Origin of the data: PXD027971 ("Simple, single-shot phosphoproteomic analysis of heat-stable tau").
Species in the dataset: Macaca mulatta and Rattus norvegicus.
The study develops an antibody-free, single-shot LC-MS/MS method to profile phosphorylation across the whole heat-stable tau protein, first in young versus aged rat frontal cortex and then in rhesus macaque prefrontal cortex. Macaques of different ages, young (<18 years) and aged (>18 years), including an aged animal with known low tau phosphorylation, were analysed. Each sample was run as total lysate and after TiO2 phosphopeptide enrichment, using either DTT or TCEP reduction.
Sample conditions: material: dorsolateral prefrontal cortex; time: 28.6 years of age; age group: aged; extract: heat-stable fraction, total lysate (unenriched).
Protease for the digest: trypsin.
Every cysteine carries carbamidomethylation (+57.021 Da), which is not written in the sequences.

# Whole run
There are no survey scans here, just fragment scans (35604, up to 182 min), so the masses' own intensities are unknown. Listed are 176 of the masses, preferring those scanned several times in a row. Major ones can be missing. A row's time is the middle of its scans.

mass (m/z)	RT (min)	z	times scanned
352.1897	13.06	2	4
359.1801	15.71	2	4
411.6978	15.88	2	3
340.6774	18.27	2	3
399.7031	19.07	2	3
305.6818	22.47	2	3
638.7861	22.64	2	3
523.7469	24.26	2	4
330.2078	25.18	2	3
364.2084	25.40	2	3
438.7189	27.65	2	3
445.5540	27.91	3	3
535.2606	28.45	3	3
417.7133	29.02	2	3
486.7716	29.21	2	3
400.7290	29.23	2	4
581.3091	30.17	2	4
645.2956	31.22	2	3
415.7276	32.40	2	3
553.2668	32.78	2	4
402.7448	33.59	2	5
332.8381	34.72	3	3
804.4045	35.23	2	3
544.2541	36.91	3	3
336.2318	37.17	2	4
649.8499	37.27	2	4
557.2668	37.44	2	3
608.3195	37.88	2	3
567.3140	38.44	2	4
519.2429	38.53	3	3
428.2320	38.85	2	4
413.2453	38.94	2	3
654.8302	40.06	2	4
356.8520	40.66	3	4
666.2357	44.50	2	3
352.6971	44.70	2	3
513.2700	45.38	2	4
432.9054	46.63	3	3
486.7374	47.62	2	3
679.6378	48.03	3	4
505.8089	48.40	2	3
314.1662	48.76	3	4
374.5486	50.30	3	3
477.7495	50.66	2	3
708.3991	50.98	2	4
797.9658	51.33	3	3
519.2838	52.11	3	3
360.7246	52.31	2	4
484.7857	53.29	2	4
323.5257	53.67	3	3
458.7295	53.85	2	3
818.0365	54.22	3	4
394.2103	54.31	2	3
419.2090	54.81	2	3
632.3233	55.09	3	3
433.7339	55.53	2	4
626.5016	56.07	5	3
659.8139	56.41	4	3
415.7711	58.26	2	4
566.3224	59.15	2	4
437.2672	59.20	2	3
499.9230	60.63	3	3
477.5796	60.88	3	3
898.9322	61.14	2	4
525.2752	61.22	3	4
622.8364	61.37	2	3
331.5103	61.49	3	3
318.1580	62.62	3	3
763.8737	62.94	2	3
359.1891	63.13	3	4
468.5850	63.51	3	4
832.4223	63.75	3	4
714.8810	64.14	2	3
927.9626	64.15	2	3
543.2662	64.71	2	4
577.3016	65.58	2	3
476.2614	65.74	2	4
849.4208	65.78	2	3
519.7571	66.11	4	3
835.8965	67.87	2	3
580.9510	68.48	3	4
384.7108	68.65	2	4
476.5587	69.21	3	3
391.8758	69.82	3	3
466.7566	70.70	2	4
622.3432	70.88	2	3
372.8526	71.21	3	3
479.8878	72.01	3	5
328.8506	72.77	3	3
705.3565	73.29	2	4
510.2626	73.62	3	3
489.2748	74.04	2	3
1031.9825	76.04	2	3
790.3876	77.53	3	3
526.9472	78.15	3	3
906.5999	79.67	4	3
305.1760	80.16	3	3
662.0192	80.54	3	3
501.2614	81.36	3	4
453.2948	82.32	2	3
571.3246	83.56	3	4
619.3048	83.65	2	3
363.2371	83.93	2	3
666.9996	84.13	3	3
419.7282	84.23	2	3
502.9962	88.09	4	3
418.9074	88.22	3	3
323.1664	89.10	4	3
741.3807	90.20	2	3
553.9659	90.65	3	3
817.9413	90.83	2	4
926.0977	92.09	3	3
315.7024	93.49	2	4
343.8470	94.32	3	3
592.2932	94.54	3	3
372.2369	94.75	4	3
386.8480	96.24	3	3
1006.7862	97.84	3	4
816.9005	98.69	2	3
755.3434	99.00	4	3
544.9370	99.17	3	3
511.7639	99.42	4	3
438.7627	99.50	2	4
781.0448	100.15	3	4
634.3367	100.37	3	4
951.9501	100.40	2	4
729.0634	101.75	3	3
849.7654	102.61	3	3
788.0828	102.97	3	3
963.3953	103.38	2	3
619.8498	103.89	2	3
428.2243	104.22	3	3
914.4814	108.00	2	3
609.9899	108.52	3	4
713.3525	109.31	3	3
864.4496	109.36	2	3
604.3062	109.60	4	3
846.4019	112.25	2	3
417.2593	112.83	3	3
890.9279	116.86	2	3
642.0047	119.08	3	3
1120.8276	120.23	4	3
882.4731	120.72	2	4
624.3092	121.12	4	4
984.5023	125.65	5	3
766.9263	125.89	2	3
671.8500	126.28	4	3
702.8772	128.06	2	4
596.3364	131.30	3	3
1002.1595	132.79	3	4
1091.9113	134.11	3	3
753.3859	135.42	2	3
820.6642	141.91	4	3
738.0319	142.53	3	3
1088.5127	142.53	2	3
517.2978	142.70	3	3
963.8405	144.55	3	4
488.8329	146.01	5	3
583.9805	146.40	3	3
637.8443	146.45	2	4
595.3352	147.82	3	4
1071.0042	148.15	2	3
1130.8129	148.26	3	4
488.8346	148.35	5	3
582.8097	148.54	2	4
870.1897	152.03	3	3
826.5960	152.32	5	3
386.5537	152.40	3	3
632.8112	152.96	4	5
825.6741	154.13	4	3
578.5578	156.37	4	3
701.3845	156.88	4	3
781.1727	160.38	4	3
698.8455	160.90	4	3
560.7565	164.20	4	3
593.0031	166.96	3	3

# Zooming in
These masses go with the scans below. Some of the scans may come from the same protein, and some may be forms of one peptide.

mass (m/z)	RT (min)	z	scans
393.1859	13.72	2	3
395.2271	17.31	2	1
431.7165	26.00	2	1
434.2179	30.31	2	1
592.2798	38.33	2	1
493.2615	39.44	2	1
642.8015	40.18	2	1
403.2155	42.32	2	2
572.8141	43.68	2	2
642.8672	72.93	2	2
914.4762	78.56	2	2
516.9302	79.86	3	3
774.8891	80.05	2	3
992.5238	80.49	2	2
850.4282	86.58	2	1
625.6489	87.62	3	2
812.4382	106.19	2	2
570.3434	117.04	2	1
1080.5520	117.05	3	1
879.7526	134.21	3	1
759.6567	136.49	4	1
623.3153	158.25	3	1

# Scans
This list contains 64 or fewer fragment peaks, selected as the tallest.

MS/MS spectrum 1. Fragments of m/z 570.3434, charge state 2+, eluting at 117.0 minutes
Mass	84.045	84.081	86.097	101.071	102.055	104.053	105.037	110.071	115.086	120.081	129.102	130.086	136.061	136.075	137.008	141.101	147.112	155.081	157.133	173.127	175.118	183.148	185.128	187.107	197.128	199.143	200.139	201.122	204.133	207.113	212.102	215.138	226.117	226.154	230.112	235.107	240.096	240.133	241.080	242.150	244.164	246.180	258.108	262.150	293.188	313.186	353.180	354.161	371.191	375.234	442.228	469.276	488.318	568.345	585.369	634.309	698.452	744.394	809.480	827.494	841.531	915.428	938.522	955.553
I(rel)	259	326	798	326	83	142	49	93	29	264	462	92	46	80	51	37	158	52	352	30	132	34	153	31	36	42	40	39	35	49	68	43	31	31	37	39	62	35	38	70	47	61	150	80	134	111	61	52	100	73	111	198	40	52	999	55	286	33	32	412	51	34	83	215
Peaks accounted for:
y1	175.12
y3	375.23
y4	488.32
y5	585.37
y5++	293.19
y6	698.45
y7	827.49
y8	955.55
b2	185.13
b3	313.19
b4	442.23
y5-NH3	568.35
y7-H2O	809.48
y8-NH3	938.52
y8-H2O++	469.28
a2	157.13
internal LS-CO	173.13
internal LS	201.12
internal QE-CO	230.11
internal QE-H2O	240.10
internal LQ	242.15
internal QE	258.11
internal LQE-H2O	353.18
internal LQE	371.19
Imm-E-H2O	84.05
Imm-L/I	86.10
Imm-Q	101.07
Imm-E	102.06
Top candidate: ALQELPLSLR, 0.99
Protein: Apoptosis and caspase activation inhibitor (AVEN, A0A1D5QCC2)

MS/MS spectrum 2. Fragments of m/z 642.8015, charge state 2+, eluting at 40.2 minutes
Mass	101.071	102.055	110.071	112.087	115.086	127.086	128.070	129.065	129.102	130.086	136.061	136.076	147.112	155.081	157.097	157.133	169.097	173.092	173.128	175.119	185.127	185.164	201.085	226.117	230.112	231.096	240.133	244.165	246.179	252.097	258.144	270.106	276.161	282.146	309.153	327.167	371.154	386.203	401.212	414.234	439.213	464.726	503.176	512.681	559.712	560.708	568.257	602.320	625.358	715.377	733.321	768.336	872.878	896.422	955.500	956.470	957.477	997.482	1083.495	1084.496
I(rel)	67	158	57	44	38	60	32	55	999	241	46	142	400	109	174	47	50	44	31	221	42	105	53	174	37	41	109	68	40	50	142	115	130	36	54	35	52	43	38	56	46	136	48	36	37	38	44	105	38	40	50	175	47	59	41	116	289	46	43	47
Peaks accounted for:
y1	147.11
y2	276.16
y3	439.21
y4	568.26
y6	768.34
y7	896.42
y8	997.48
y9	1084.50
b2	201.09
y1-H2O	129.10
y1-NH3	130.09
y2-H2O	258.14
b3-H2O	270.11
b4-H2O	371.15
a2	173.09
Imm-E	102.06
Imm-Y	136.08
Top candidate: [Acetyl]-ASSTKAEEYEK, 0.99
Protein: mRNA cap guanine-N(7) methyltransferase (RNMT, G7NK78)

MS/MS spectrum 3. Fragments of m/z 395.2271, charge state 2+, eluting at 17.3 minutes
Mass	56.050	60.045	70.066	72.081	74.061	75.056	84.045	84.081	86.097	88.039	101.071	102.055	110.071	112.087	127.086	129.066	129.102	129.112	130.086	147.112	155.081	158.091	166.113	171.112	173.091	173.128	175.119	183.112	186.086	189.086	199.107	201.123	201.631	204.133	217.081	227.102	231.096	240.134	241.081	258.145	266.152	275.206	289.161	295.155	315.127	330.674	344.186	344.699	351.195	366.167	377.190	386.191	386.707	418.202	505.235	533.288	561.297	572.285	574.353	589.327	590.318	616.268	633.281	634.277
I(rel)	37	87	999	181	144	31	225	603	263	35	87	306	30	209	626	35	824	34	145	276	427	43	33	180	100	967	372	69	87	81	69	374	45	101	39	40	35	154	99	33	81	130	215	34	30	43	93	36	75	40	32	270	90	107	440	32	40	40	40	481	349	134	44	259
Peaks accounted for:
y1	147.11
y2	275.21
y5	589.33
y6++	344.70
b2	201.12
b3	258.15
y1-H2O	129.10
y1-NH3	130.09
b2-H2O	183.11
b3-H2O	240.13
a1	74.06
a2	173.13
p-NH3++	386.71
internal GQE	315.13
Imm-V	72.08
Imm-E-H2O	84.05
Imm-K-NH3	84.08
Imm-Q	101.07
Imm-E	102.06
Top candidate: TVGQEKK, 0.50
Protein: Glutamine synthetase (GLUL, F7CAM5), if the peptide is right

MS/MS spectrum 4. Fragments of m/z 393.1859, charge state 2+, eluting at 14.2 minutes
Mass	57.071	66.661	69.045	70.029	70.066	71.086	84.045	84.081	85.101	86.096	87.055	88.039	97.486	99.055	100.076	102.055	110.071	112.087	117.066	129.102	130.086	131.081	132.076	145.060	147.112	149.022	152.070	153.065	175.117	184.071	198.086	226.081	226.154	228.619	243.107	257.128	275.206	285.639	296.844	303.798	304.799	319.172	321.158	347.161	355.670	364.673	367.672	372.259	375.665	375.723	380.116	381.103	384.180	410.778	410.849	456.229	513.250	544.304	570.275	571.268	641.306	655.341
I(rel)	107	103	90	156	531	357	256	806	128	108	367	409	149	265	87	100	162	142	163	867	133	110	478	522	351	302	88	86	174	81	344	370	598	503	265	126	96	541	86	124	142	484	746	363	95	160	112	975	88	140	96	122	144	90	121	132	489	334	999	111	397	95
Peaks accounted for:
y1	175.12
y3	319.17
y4	456.23
y4++	228.62
y5	513.25
y5++	257.13
y6	570.28
y6++	285.64
y7	641.31
y7++	321.16
y8++	364.67
b2	145.06
y8-H2O++	355.67
b3-H2O	198.09
a2	117.07
p-H2O++	384.18
Imm-H	110.07
Imm-R-NH3	112.09
Top candidate: GSAGGHGSR, 0.99
Protein: Eukaryotic translation initiation factor 4H (EIF4H, F7HNN2)

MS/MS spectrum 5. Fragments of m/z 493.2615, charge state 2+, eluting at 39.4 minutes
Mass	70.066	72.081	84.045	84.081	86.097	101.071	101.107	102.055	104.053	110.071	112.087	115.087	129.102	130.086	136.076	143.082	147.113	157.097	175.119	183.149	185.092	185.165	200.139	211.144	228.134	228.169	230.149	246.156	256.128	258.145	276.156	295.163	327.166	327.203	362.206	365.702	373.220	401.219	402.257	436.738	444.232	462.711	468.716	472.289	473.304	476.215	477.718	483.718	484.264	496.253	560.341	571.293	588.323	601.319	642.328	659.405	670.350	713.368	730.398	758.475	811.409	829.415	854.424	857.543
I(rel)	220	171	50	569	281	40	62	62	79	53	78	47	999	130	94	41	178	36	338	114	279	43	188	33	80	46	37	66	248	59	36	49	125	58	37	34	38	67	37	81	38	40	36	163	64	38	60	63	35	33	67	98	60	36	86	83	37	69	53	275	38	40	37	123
Peaks accounted for:
y1	175.12
y3	402.26
y5	588.32
y7	730.40
y7++	365.70
y8++	401.22
y9++	436.74
b2	185.09
b3	256.13
b4	327.17
b9	811.41
y5-NH3	571.29
y6-NH3	642.33
y7-NH3	713.37
a2	157.10
a3	228.13
p-H2O++	484.26
Imm-E-H2O	84.05
Imm-E	102.06
Imm-R-NH3	112.09
Top candidate: [Acetyl]-AAAAAGEARR, 0.99
Protein: Calcium voltage-gated channel auxiliary subunit gamma 4 (CACNG4, A0A5F7ZTP3)
Probable co-eluting peptide: KVVVSPTKK (2+), giving y1 147.11, b2 228.17, y5 560.34, y6 659.41, y7 758.48, y8 857.54

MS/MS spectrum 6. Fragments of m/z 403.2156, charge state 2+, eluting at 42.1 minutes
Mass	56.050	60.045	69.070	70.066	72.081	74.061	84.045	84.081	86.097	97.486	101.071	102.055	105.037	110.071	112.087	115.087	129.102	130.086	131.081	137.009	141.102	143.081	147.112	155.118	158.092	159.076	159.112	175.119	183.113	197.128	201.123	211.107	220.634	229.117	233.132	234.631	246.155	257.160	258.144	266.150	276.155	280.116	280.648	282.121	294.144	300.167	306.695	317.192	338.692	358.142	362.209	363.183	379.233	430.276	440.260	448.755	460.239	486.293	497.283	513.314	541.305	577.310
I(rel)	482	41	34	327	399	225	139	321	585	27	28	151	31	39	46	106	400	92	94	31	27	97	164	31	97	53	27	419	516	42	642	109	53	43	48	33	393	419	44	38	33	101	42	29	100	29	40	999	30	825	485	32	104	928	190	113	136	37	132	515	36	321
Peaks accounted for:
y1	175.12
y2	246.16
y3	317.19
y4	430.28
y5	577.31
y6++	338.69
b2	229.12
y1-NH3	158.09
y3-NH3	300.17
y5-CH4SO	513.31
y5-NH3++	280.65
y6-CH4SO++	306.70
b2-H2O	211.11
b3-H2O	358.14
a1	102.06
a2	201.12
internal AA-CO	115.09
internal AA	143.08
Imm-V	72.08
Imm-E-H2O	84.05
Imm-L/I	86.10
Imm-R-NH3	112.09
Top candidate: EVM[Oxidation]LAAR, 0.99
Protein: Cytochrome c oxidase subunit 5B, mitochondrial (LOC707227, A0A5F8A157)

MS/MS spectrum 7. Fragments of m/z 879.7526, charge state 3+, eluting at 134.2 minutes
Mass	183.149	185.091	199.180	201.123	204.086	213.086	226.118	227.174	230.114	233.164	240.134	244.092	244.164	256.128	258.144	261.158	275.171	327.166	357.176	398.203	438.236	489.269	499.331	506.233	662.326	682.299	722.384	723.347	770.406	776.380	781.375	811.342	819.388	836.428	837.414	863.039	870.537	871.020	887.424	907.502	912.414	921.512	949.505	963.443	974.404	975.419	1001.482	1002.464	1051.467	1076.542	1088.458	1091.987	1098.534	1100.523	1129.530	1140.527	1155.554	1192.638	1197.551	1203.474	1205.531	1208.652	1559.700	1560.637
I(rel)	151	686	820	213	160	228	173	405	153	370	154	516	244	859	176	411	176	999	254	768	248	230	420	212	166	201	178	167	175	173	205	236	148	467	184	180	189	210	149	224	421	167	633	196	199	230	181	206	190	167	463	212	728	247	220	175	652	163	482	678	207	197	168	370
Peaks accounted for:
y2	275.17
y3	438.24
y5	682.30
y6	811.34
y7	974.40
y8	1088.46
y9	1203.47
y12	1560.64
b2	227.17
b6	722.38
b7	836.43
b8	949.51
b10	1192.64
b18++	1100.52
y2-NH3	258.14
b7-NH3	819.39
b18-NH3++	1091.99
a2	199.18
a8	921.51
internal ENI	357.18
Top candidate: LLTQHENIKN[Deamidated]EIDNYEEDYQK, 0.85 / LLTQHENIKNEIDNYEEDYQK picked at isotope +1, 0.15
Protein: Spectrin beta chain (SPTBN1, I0FIZ4)

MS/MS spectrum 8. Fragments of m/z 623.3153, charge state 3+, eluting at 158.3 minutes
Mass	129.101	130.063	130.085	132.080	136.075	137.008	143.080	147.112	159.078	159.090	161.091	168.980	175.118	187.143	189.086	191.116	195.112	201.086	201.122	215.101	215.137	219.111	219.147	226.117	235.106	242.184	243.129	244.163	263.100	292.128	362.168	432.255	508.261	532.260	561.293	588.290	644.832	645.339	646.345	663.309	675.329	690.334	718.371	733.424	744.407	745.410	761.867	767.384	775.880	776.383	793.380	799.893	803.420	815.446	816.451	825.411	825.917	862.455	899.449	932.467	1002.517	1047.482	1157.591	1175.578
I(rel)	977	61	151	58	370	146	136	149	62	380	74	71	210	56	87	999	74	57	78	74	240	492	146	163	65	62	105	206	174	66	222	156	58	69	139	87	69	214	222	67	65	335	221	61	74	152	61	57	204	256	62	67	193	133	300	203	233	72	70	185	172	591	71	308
Peaks accounted for:
y1	147.11
y3	432.26
y4	561.29
y5	690.33
y6	803.42
y7	932.47
y8	1047.48
y9	1175.58
y9++	588.29
y10++	644.83
y11++	718.37
y12++	775.88
y13++	825.41
b2	219.11
y1-H2O	129.10
y1-NH3	130.09
a2	191.12
internal VD	215.10
internal DF-CO	235.11
internal LK	242.18
internal DF	263.10
internal FVD	362.17
y12++ M+1	776.38
y13++ M+1	825.92
Top candidate: AFVDFLKDEIEEERK, 0.90
Protein: Complement component 1 Q subcomponent-binding protein, mitochondrial (C1QBP, H9FZ32)
Probable co-eluting peptide: ELWAVLNGWR (2+), giving y1 175.12, b2 243.13, y4 532.26, y5 645.34, y6 744.41, y7 815.45

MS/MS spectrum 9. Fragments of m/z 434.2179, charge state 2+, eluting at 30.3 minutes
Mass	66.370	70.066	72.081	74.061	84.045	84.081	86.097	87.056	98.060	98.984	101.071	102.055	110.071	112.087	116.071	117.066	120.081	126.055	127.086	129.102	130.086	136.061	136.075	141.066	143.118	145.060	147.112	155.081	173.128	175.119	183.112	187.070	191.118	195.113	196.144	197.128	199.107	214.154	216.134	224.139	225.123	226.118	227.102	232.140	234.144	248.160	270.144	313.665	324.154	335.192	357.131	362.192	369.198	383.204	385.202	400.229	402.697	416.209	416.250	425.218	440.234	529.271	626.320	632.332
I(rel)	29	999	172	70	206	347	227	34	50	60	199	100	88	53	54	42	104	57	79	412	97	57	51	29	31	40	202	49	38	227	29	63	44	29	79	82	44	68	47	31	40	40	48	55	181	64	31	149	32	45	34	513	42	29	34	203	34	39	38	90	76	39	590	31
Peaks accounted for:
y1	175.12
y3	400.23
y4	529.27
y5	626.32
y5++	313.67
y6++	362.19
b2	145.06
y3-NH3	383.20
a2	117.07
p-H2O++	425.22
internal GP-CO	127.09
internal GP	155.08
internal PP	195.11
internal PE-CO	199.11
internal PQ	226.12
internal PE	227.10
internal PPE	324.15
Imm-P	70.07
Imm-E-H2O	84.05
Imm-Q	101.07
Imm-E	102.06
Imm-R-NH3	112.09
Top candidate: SGPPEPQR, 0.98
Protein: WAS/WASL-interacting protein family member 1 (WIPF1, A0A5F8A7L2)

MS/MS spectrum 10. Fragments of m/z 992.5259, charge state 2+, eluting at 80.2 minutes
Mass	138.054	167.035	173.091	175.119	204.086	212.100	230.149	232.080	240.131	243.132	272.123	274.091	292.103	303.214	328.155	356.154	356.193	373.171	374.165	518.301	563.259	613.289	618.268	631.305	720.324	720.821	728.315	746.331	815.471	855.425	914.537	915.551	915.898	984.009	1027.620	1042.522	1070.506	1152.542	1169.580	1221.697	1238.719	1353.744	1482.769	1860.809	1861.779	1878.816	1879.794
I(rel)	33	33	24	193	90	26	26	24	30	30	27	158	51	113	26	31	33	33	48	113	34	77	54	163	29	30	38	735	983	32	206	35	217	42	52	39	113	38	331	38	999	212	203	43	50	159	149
Peaks accounted for:
y1	175.12
y2	303.21
y4	518.30
y7	815.47
y8	914.54
y9	1027.62
y11	1238.72
y12	1353.74
y13	1482.77
b5	374.17
b7	631.31
b8	746.33
b11	1070.51
b12	1169.58
y11-NH3	1221.70
b5-H2O	356.15
b7-H2O	613.29
b8-H2O	728.32
b12-NH3	1152.54
p-NH3++	984.01
internal TK	230.15
internal KED	373.17
Top candidate: GASGTKEDPNLVPSITNKR, 0.99
Protein: Cytochrome c oxidase subunit 5B, mitochondrial (LOC707227, A0A5F8A157)

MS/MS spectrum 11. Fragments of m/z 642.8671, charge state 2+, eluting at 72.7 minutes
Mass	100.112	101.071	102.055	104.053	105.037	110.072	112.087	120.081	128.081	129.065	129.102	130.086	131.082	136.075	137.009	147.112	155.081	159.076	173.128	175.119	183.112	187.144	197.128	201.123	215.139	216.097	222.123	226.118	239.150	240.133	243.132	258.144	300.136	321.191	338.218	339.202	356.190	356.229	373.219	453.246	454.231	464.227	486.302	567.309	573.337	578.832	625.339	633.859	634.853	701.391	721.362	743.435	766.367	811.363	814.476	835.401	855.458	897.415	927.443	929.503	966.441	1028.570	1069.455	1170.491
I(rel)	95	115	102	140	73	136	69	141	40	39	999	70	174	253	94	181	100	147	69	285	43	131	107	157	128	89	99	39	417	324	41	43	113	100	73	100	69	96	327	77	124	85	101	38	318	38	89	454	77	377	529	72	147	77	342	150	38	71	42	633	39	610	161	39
Peaks accounted for:
y1	175.12
y3	373.22
y4	486.30
y5	573.34
y6	701.39
y7	814.48
y8	929.50
y9	1028.57
y10++	578.83
b3	356.23
y3-NH3	356.19
b2-H2O	239.15
b2-NH3	240.13
b3-H2O	338.22
b3-NH3	339.20
b4-H2O	453.25
b4-NH3	454.23
b5-NH3	567.31
a1	101.07
p-H2O++	633.86
internal SL-CO	173.13
internal SL-H2O	183.11
internal SL	201.12
internal QS	216.10
Imm-R-NH3	112.09
Top candidate: QKVDLQSLPTR, 0.99
Protein: Protein dpy-30 homolog (DPY30, F7GJI8)

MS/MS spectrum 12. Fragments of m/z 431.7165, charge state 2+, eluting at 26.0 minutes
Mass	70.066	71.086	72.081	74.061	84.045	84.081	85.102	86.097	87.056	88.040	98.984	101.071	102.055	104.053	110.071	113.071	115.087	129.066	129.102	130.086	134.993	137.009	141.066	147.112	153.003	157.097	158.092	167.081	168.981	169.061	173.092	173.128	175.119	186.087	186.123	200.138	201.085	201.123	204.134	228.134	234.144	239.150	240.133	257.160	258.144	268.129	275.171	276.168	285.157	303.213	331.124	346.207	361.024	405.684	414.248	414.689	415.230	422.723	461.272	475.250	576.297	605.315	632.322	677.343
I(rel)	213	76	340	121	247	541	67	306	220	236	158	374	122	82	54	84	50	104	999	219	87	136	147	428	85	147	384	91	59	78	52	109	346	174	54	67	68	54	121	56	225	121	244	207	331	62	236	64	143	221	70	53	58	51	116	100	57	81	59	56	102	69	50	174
Peaks accounted for:
y1	147.11
y2	234.14
y4	461.27
y5	576.30
y6	677.34
b2	186.09
y1-H2O	129.10
y1-NH3	130.09
b2-NH3	169.06
a1	87.06
a2	158.09
internal TDN	331.12
Imm-T	74.06
Imm-K-NH3	84.08
Imm-L/I	86.10
Imm-D	88.04
Top candidate: NATDNISK, 0.99
Protein: Secretogranin-3 (EGK_17495, A0A8J8YHC9)

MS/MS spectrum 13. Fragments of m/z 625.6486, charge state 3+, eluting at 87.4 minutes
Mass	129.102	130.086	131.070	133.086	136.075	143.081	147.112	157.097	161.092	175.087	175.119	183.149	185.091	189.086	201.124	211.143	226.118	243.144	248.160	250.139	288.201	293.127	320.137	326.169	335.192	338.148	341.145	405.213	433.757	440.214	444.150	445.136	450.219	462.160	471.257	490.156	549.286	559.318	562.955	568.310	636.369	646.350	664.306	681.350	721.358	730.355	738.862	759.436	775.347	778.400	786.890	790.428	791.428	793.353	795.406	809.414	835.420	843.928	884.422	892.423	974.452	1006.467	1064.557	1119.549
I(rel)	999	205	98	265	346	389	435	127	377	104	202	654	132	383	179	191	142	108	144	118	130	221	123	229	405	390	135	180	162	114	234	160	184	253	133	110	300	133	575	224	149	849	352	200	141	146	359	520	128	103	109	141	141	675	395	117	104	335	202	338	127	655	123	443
Peaks accounted for:
y1	147.11
y2	248.16
y3	335.19
y4	450.22
y5	549.29
y6	664.31
y7	793.35
y8	892.42
y9	1006.47
y10	1119.55
y12++	681.35
y13++	738.86
y14++	795.41
y15++	843.93
y15+++	562.96
b2	189.09
y1-H2O	129.10
y1-NH3	130.09
y7-H2O	775.35
y14-NH3++	786.89
y15-NH3++	835.42
a2	161.09
internal PL-CO	183.15
internal PL	211.14
internal NK	243.14
internal PLD	326.17
internal PLDN	440.21
internal LDNK	471.26
internal PLDNK	568.31
Top candidate: STPLDNKLNVEDVDSTK, 0.99
Protein: Secretogranin-3 (EGK_17495, A0A8J8YHC9)

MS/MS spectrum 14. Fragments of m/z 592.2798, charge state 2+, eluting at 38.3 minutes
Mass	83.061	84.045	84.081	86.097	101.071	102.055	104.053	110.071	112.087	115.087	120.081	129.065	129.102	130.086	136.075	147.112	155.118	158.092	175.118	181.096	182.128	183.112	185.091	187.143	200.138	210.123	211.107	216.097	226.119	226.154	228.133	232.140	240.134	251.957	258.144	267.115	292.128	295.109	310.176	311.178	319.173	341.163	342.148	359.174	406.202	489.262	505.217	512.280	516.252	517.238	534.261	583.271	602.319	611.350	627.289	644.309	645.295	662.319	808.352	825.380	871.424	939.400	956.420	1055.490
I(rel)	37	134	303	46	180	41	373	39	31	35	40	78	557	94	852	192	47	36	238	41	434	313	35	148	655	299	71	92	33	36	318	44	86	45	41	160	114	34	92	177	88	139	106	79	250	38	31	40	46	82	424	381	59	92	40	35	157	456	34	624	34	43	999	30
Peaks accounted for:
y1	175.12
y2	232.14
y3	319.17
y4	406.20
y5	534.26
y6	662.32
y7	825.38
y8	956.42
y9	1055.49
b2	228.13
b3	359.17
y1-NH3	158.09
y5-H2O	516.25
y5-NH3	517.24
y6-H2O	644.31
y6-NH3	645.30
y7-NH3	808.35
y8-NH3	939.40
b2-H2O	210.12
b2-NH3	211.11
b3-H2O	341.16
b3-NH3	342.15
b4-NH3	505.22
a1	101.07
a2	200.14
p-H2O++	583.27
internal QS	216.10
internal MY-CO	267.12
internal YQ	292.13
internal MY	295.11
Imm-Q-NH3	84.05
Imm-M	104.05
Imm-R-NH3	112.09
Imm-Y	136.08
Top candidate: QVMYQQSSGR, 0.99
Protein: Mammalian ependymin-related protein 1 (EPDR1, A0A5F7ZI25)

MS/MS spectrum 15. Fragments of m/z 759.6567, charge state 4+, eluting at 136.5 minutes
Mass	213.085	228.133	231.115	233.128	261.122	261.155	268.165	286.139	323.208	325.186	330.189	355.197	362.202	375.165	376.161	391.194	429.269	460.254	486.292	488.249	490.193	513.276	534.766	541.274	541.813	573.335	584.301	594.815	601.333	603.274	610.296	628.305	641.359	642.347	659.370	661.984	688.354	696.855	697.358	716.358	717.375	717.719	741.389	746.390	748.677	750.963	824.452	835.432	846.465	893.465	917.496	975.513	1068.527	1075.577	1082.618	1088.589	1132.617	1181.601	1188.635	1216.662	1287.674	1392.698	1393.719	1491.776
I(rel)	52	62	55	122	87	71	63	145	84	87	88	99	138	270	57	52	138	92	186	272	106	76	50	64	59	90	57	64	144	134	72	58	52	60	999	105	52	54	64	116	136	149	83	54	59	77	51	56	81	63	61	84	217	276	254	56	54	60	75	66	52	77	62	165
Peaks accounted for:
y2	261.16
y3	362.20
y6	659.37
y6++	330.19
y10	1082.62
y10++	541.81
y21++	1075.58
y26+++	917.50
b3	286.14
y6-H2O	641.36
y6-NH3	642.35
b17-H2O++	846.47
internal PPK	323.21
internal PNL	325.19
internal PYN	375.17
internal YNI	391.19
internal PYNI	488.25
internal DPYN	490.19
internal PYNIL	601.33
Top candidate: GLDPYNILPPKGASGTKEDPNLVPSITNK, 0.60
Protein: Cytochrome c oxidase subunit 5B, mitochondrial (LOC707227, A0A5F8A157), if the peptide is right

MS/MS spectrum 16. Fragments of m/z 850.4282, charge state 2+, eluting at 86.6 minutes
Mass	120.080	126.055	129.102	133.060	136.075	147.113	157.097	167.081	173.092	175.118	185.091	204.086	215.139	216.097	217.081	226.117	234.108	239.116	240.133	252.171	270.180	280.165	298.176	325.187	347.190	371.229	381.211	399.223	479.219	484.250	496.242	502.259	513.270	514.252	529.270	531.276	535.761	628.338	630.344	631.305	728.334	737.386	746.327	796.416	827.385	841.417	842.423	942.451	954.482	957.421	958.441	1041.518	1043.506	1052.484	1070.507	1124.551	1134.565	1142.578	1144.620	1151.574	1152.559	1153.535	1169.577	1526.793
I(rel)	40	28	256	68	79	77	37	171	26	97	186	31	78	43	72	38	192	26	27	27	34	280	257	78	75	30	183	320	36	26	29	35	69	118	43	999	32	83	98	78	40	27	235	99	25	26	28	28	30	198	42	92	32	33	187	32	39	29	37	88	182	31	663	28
Against scan 10, this peptide measures about 284.20 Da lighter. Shared peaks include scan 10's b7, b8, b11 and b12. Shifted by that mass: that scan's y4 to 234.11 (y2 here), y7 to 531.28 (y5 here), y8 to 630.34 (y6 here).
Peaks accounted for:
y1	133.06
y2	234.11
y3	347.19
y5	531.28
y6	630.34
b3	216.10
b6	502.26
b7	631.31
b8	746.33
b10	957.42
b10++	479.22
b11	1070.51
b11++	535.76
b12	1169.58
y2-NH3	217.08
y5-H2O	513.27
y5-NH3	514.25
b6-H2O	484.25
b11-H2O	1052.48
b12-H2O	1151.57
b12-NH3	1152.56
p-H2O++	841.42
internal PS-CO	157.10
internal PS-H2O	167.08
internal PS	185.09
internal IT	215.14
internal PSI-H2O	280.17
internal PSI	298.18
internal PNL	325.19
internal PSIT	399.22
Top candidate: GASGTKEDPNLVPSITN, 0.99
Protein: Cytochrome c oxidase subunit 5B, mitochondrial (LOC707227, A0A5F8A157)

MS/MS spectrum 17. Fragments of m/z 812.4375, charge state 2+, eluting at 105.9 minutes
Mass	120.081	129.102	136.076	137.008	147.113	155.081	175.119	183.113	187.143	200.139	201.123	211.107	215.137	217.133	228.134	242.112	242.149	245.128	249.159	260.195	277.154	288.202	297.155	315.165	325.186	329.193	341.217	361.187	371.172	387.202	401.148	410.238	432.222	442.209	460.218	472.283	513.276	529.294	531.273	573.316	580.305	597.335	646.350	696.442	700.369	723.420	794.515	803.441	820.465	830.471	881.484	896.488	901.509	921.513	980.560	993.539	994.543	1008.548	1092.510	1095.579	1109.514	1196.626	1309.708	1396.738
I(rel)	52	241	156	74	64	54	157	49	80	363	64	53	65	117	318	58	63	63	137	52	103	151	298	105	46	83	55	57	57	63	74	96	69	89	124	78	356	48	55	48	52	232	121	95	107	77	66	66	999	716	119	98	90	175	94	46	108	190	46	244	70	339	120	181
Peaks accounted for:
y1	175.12
y3	329.19
y5	513.28
y7	723.42
y8	820.47
y9	921.51
y10	1008.55
y11	1095.58
y12	1196.63
y13	1309.71
y14	1396.74
b2	228.13
b3	315.17
b5	529.29
y13-H2O++	646.35
b2-NH3	211.11
b3-H2O	297.16
b4-H2O	410.24
a2	200.14
internal PG	155.08
internal LS-H2O	183.11
internal LT-CO	187.14
internal LS	201.12
internal LT	215.14
internal SPG	242.11
Top candidate: NLSLTSSTPPLPSPGR, 0.99
Protein: WAS/WASL-interacting protein family member 1 (WIPF1, A0A5F8A7L2)

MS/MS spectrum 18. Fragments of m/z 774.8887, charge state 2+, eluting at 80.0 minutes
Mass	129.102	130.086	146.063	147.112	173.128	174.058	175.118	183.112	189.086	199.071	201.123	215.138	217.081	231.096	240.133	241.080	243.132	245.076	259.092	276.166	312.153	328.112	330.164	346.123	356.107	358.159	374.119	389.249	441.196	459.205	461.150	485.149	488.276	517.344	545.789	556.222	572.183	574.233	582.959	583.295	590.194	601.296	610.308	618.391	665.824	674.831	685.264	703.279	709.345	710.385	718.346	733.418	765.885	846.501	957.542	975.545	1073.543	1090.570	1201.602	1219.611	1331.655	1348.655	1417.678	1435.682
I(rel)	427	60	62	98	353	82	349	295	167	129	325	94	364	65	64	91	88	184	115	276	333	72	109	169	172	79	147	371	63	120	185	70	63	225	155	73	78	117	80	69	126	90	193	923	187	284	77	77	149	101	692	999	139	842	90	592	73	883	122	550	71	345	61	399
Peaks accounted for:
y1	175.12
y2	276.17
y3	389.25
y4	517.34
y5	618.39
y6	733.42
y7	846.50
y8	975.55
y8++	488.28
y9	1090.57
y9++	545.79
y10	1219.61
y10++	610.31
y11	1348.66
y11++	674.83
y12	1435.68
y12++	718.35
b2	201.12
b3	330.16
b4	459.21
b5	574.23
b6	703.28
y8-H2O	957.54
y9-NH3	1073.54
y10-H2O	1201.60
y11-H2O++	665.82
y12-H2O	1417.68
y12-H2O++	709.35
b2-H2O	183.11
b3-H2O	312.15
b4-H2O	441.20
b5-H2O	556.22
b6-H2O	685.26
a2	173.13
p-H2O++	765.89
internal SE-CO	189.09
internal SE-H2O	199.07
internal LT	215.14
internal SE	217.08
internal EE-CO	231.10
internal EE-H2O	241.08
internal EL	243.13
internal ED	245.08
internal EE	259.09
internal SEE-H2O	328.11
internal SEE	346.12
internal EED-H2O	356.11
internal DEL	358.16
internal EED	374.12
internal SEED	461.15
Top candidate: ISEEDELDTKLTR, 0.99
Protein: Astrocytic phosphoprotein PEA-15 (Pea15, Q5U318, Rattus norvegicus)

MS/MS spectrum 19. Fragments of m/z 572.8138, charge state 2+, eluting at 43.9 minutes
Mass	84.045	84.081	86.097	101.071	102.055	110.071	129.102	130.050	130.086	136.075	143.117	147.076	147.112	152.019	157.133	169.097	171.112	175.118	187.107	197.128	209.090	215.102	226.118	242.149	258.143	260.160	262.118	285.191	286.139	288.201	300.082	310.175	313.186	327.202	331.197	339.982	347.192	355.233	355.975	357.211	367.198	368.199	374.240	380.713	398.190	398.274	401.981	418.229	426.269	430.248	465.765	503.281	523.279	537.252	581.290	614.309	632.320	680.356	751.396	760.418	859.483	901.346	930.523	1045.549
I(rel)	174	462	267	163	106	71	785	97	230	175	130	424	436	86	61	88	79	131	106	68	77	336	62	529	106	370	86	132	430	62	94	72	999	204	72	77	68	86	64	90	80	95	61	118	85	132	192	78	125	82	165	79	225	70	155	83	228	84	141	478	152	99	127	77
Peaks accounted for:
y1	147.11
y3	374.24
y4	503.28
y5	632.32
y6	760.42
y6++	380.71
y7	859.48
y7++	430.25
y8	930.52
y8++	465.77
y9	1045.55
y9++	523.28
b2	215.10
b3	286.14
y1-H2O	129.10
y1-NH3	130.09
y3-NH3	357.21
y5-H2O	614.31
b4-H2O	367.20
a2	187.11
a3	258.14
Imm-E-H2O	84.05
Imm-K-NH3	84.08
Imm-L/I	86.10
Imm-E	102.06
Top candidate: VDAVKEENLK, 0.99
Protein: Short coiled-coil protein (Scoc, Q5RJZ6, Rattus norvegicus)

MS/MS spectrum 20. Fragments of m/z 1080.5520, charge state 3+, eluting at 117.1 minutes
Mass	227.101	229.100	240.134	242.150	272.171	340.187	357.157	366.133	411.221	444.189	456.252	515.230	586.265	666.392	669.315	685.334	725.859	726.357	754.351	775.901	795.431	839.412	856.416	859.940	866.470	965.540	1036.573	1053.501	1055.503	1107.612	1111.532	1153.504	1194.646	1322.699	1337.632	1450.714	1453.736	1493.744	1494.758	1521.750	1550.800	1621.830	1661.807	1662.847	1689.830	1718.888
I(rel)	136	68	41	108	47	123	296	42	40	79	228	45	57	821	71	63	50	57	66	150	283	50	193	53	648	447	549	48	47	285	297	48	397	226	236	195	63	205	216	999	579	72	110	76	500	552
Peaks accounted for:
y2	272.17
y4	456.25
y6	666.39
y7	795.43
y8	866.47
y9	965.54
y10	1036.57
y11	1107.61
y12	1194.65
y13	1322.70
y14	1453.74
y15	1550.80
y15++	775.90
y16	1621.83
y17	1718.89
y17++	859.94
b3	242.15
b8	856.42
b11	1111.53
b13	1337.63
b13++	669.32
b14	1450.71
b14++	725.86
b15	1521.75
b17	1689.83
internal PE	227.10
internal PM	229.10
internal APA	240.13
internal PEL	340.19
internal PMQ	357.16
internal PELA	411.22
internal PMQS	444.19
internal PMQSA	515.23
internal PMQSAA	586.27
b14++ M+1	726.36
Top candidate: LAGAEEERPGTPELAPAPMQSAAVAEPLPSPR, 0.99
Protein: SH3 and multiple ankyrin repeat domains protein 3 (SHANK3, F7G443)

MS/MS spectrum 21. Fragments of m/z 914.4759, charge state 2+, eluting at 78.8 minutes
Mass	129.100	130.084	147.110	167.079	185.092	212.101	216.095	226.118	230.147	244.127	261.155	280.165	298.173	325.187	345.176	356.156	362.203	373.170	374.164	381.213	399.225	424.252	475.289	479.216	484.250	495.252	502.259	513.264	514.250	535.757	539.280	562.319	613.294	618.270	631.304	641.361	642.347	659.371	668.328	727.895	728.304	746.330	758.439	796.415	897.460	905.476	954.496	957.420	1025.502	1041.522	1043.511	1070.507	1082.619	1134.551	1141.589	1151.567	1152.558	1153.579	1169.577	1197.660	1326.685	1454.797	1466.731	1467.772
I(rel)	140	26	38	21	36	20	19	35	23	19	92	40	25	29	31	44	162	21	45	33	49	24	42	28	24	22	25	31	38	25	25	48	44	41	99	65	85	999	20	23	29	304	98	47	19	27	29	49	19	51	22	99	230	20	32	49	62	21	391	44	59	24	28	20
Compared with scan 16, the neutral mass is about 128.10 Da heavier. The peaks in common include scan 16's b6, b7, b8, b10, b10++, b11, b11++ and b12. Moved by the same mass: that scan's y1 to 261.16 (y2 here), y2 to 362.20 (y3 here), y3 to 475.29 (y4 here), y5 to 659.37 (y6 here), y6 to 758.44 (y7 here).
Peaks accounted for:
y1	147.11
y2	261.16
y3	362.20
y4	475.29
y5	562.32
y6	659.37
y7	758.44
y10	1082.62
y12	1326.69
y13++	727.90
b3	216.10
b5	374.16
b6	502.26
b7	631.30
b8	746.33
b10	957.42
b10++	479.22
b11	1070.51
b11++	535.76
b12	1169.58
b15	1466.73
y1-NH3	130.08
y2-NH3	244.13
y3-NH3	345.18
y6-H2O	641.36
y6-NH3	642.35
b5-H2O	356.16
b6-H2O	484.25
b7-H2O	613.29
b12-H2O	1151.57
b12-NH3	1152.56
b14-H2O++	668.33
a12	1141.59
p-H2O++	905.48
internal PS	185.09
internal PN	212.10
internal PSI-H2O	280.17
internal PSI	298.17
internal PNL	325.19
internal KED	373.17
internal PSIT	399.23
internal PNLV	424.25
internal PSITN	513.26
Top candidate: GASGTKEDPNLVPSITNK, 0.99
Protein: Cytochrome c oxidase subunit 5B, mitochondrial (LOC707227, A0A5F8A157)

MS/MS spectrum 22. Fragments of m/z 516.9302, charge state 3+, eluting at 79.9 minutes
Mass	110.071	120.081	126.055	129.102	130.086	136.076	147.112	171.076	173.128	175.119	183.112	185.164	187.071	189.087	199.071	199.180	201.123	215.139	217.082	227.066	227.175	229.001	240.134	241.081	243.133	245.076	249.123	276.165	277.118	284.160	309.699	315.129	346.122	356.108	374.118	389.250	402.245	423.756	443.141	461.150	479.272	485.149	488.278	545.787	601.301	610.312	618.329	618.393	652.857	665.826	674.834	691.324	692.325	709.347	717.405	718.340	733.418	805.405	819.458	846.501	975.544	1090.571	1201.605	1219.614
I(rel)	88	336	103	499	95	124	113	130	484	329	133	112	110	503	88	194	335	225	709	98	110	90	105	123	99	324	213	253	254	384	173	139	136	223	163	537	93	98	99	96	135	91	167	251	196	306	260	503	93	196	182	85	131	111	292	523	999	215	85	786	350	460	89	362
Same neutral mass as scan 18, in a different charge state and at about the same time. The peaks in common include scan 18's y8, y8++, y9, y9++, y10, y10++, y11++ and y12++.
Peaks accounted for:
y1	175.12
y2	276.17
y3	389.25
y5	618.39
y5++	309.70
y6	733.42
y7	846.50
y7++	423.76
y8	975.54
y8++	488.28
y9	1090.57
y9++	545.79
y10	1219.61
y10++	610.31
y11++	674.83
y12++	718.34
b2	201.12
y8-H2O++	479.27
y10-H2O	1201.61
y10-H2O++	601.30
y11-H2O++	665.83
y12-H2O++	709.35
b2-H2O	183.11
a2	173.13
internal SE-CO	189.09
internal SE-H2O	199.07
internal LT	215.14
internal SE	217.08
internal ED-H2O	227.07
internal EL	243.13
internal ED	245.08
internal SEE	346.12
internal EED-H2O	356.11
internal EED	374.12
internal SEED	461.15
Top candidate: ISEEDELDTKLTR, 0.99
Protein: Astrocytic phosphoprotein PEA-15 (Pea15, Q5U318, Rattus norvegicus)

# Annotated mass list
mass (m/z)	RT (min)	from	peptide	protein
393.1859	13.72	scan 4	GSAGGHGSR	EIF4H
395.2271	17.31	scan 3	TVGQEKK (uncertain)	GLUL, if the peptide is right
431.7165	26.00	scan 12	NATDNISK	Secretogranin-3 (A0A8J8YHC9)
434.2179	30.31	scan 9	SGPPEPQR	WIPF1
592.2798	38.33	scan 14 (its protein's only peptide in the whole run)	QVMYQQSSGR	EPDR1 (rests on one peptide)
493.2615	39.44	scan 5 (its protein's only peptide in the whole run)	[Acetyl]-AAAAAGEARR	CACNG4 (rests on one peptide)
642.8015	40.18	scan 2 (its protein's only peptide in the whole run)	[Acetyl]-ASSTKAEEYEK	RNMT (rests on one peptide)
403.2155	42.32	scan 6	EVM[Oxidation]LAAR	Cytochrome c oxidase subunit 5B, mitochondrial (A0A5F8A157)
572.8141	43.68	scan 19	VDAVKEENLK	Scoc
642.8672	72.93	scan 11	QKVDLQSLPTR	DPY30
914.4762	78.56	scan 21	GASGTKEDPNLVPSITNK	Cytochrome c oxidase subunit 5B, mitochondrial (A0A5F8A157)
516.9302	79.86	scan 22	ISEEDELDTKLTR	Pea15
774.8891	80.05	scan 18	ISEEDELDTKLTR	Pea15
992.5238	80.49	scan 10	GASGTKEDPNLVPSITNKR	Cytochrome c oxidase subunit 5B, mitochondrial (A0A5F8A157)
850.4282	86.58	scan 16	GASGTKEDPNLVPSITN	Cytochrome c oxidase subunit 5B, mitochondrial (A0A5F8A157)
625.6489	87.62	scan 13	STPLDNKLNVEDVDSTK	Secretogranin-3 (A0A8J8YHC9)
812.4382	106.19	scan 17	NLSLTSSTPPLPSPGR	WIPF1
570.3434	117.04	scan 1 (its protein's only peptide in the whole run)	ALQELPLSLR	AVEN (rests on one peptide)
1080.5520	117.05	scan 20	LAGAEEERPGTPELAPAPMQSAAVAEPLPSPR	SHANK3
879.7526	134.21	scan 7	LLTQHENIKN[Deamidated]EIDNYEEDYQK	SPTBN1
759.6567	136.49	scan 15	GLDPYNILPPKGASGTKEDPNLVPSITNK (uncertain)	Cytochrome c oxidase subunit 5B, mitochondrial (A0A5F8A157), if the peptide is right
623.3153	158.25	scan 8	AFVDFLKDEIEEERK	C1QBP

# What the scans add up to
- Scans 6, 10, 16 and 21: 4 peptides of Cytochrome c oxidase subunit 5B, mitochondrial (LOC707227, A0A5F8A157). These scans cover residues 103-109 and 122-140 of its 182 residues. Scan 15 may belong here too.
- Scans 9 and 17: 2 peptides of WAS/WASL-interacting protein family member 1 (WIPF1, A0A5F8A7L2). These scans cover residues 185-192 and 364-379 of its 544 residues.
- Scans 12 and 13: 2 peptides of Secretogranin-3 (EGK_17495, A0A8J8YHC9). These scans cover residues 96-112 and 346-353 of its 468 residues.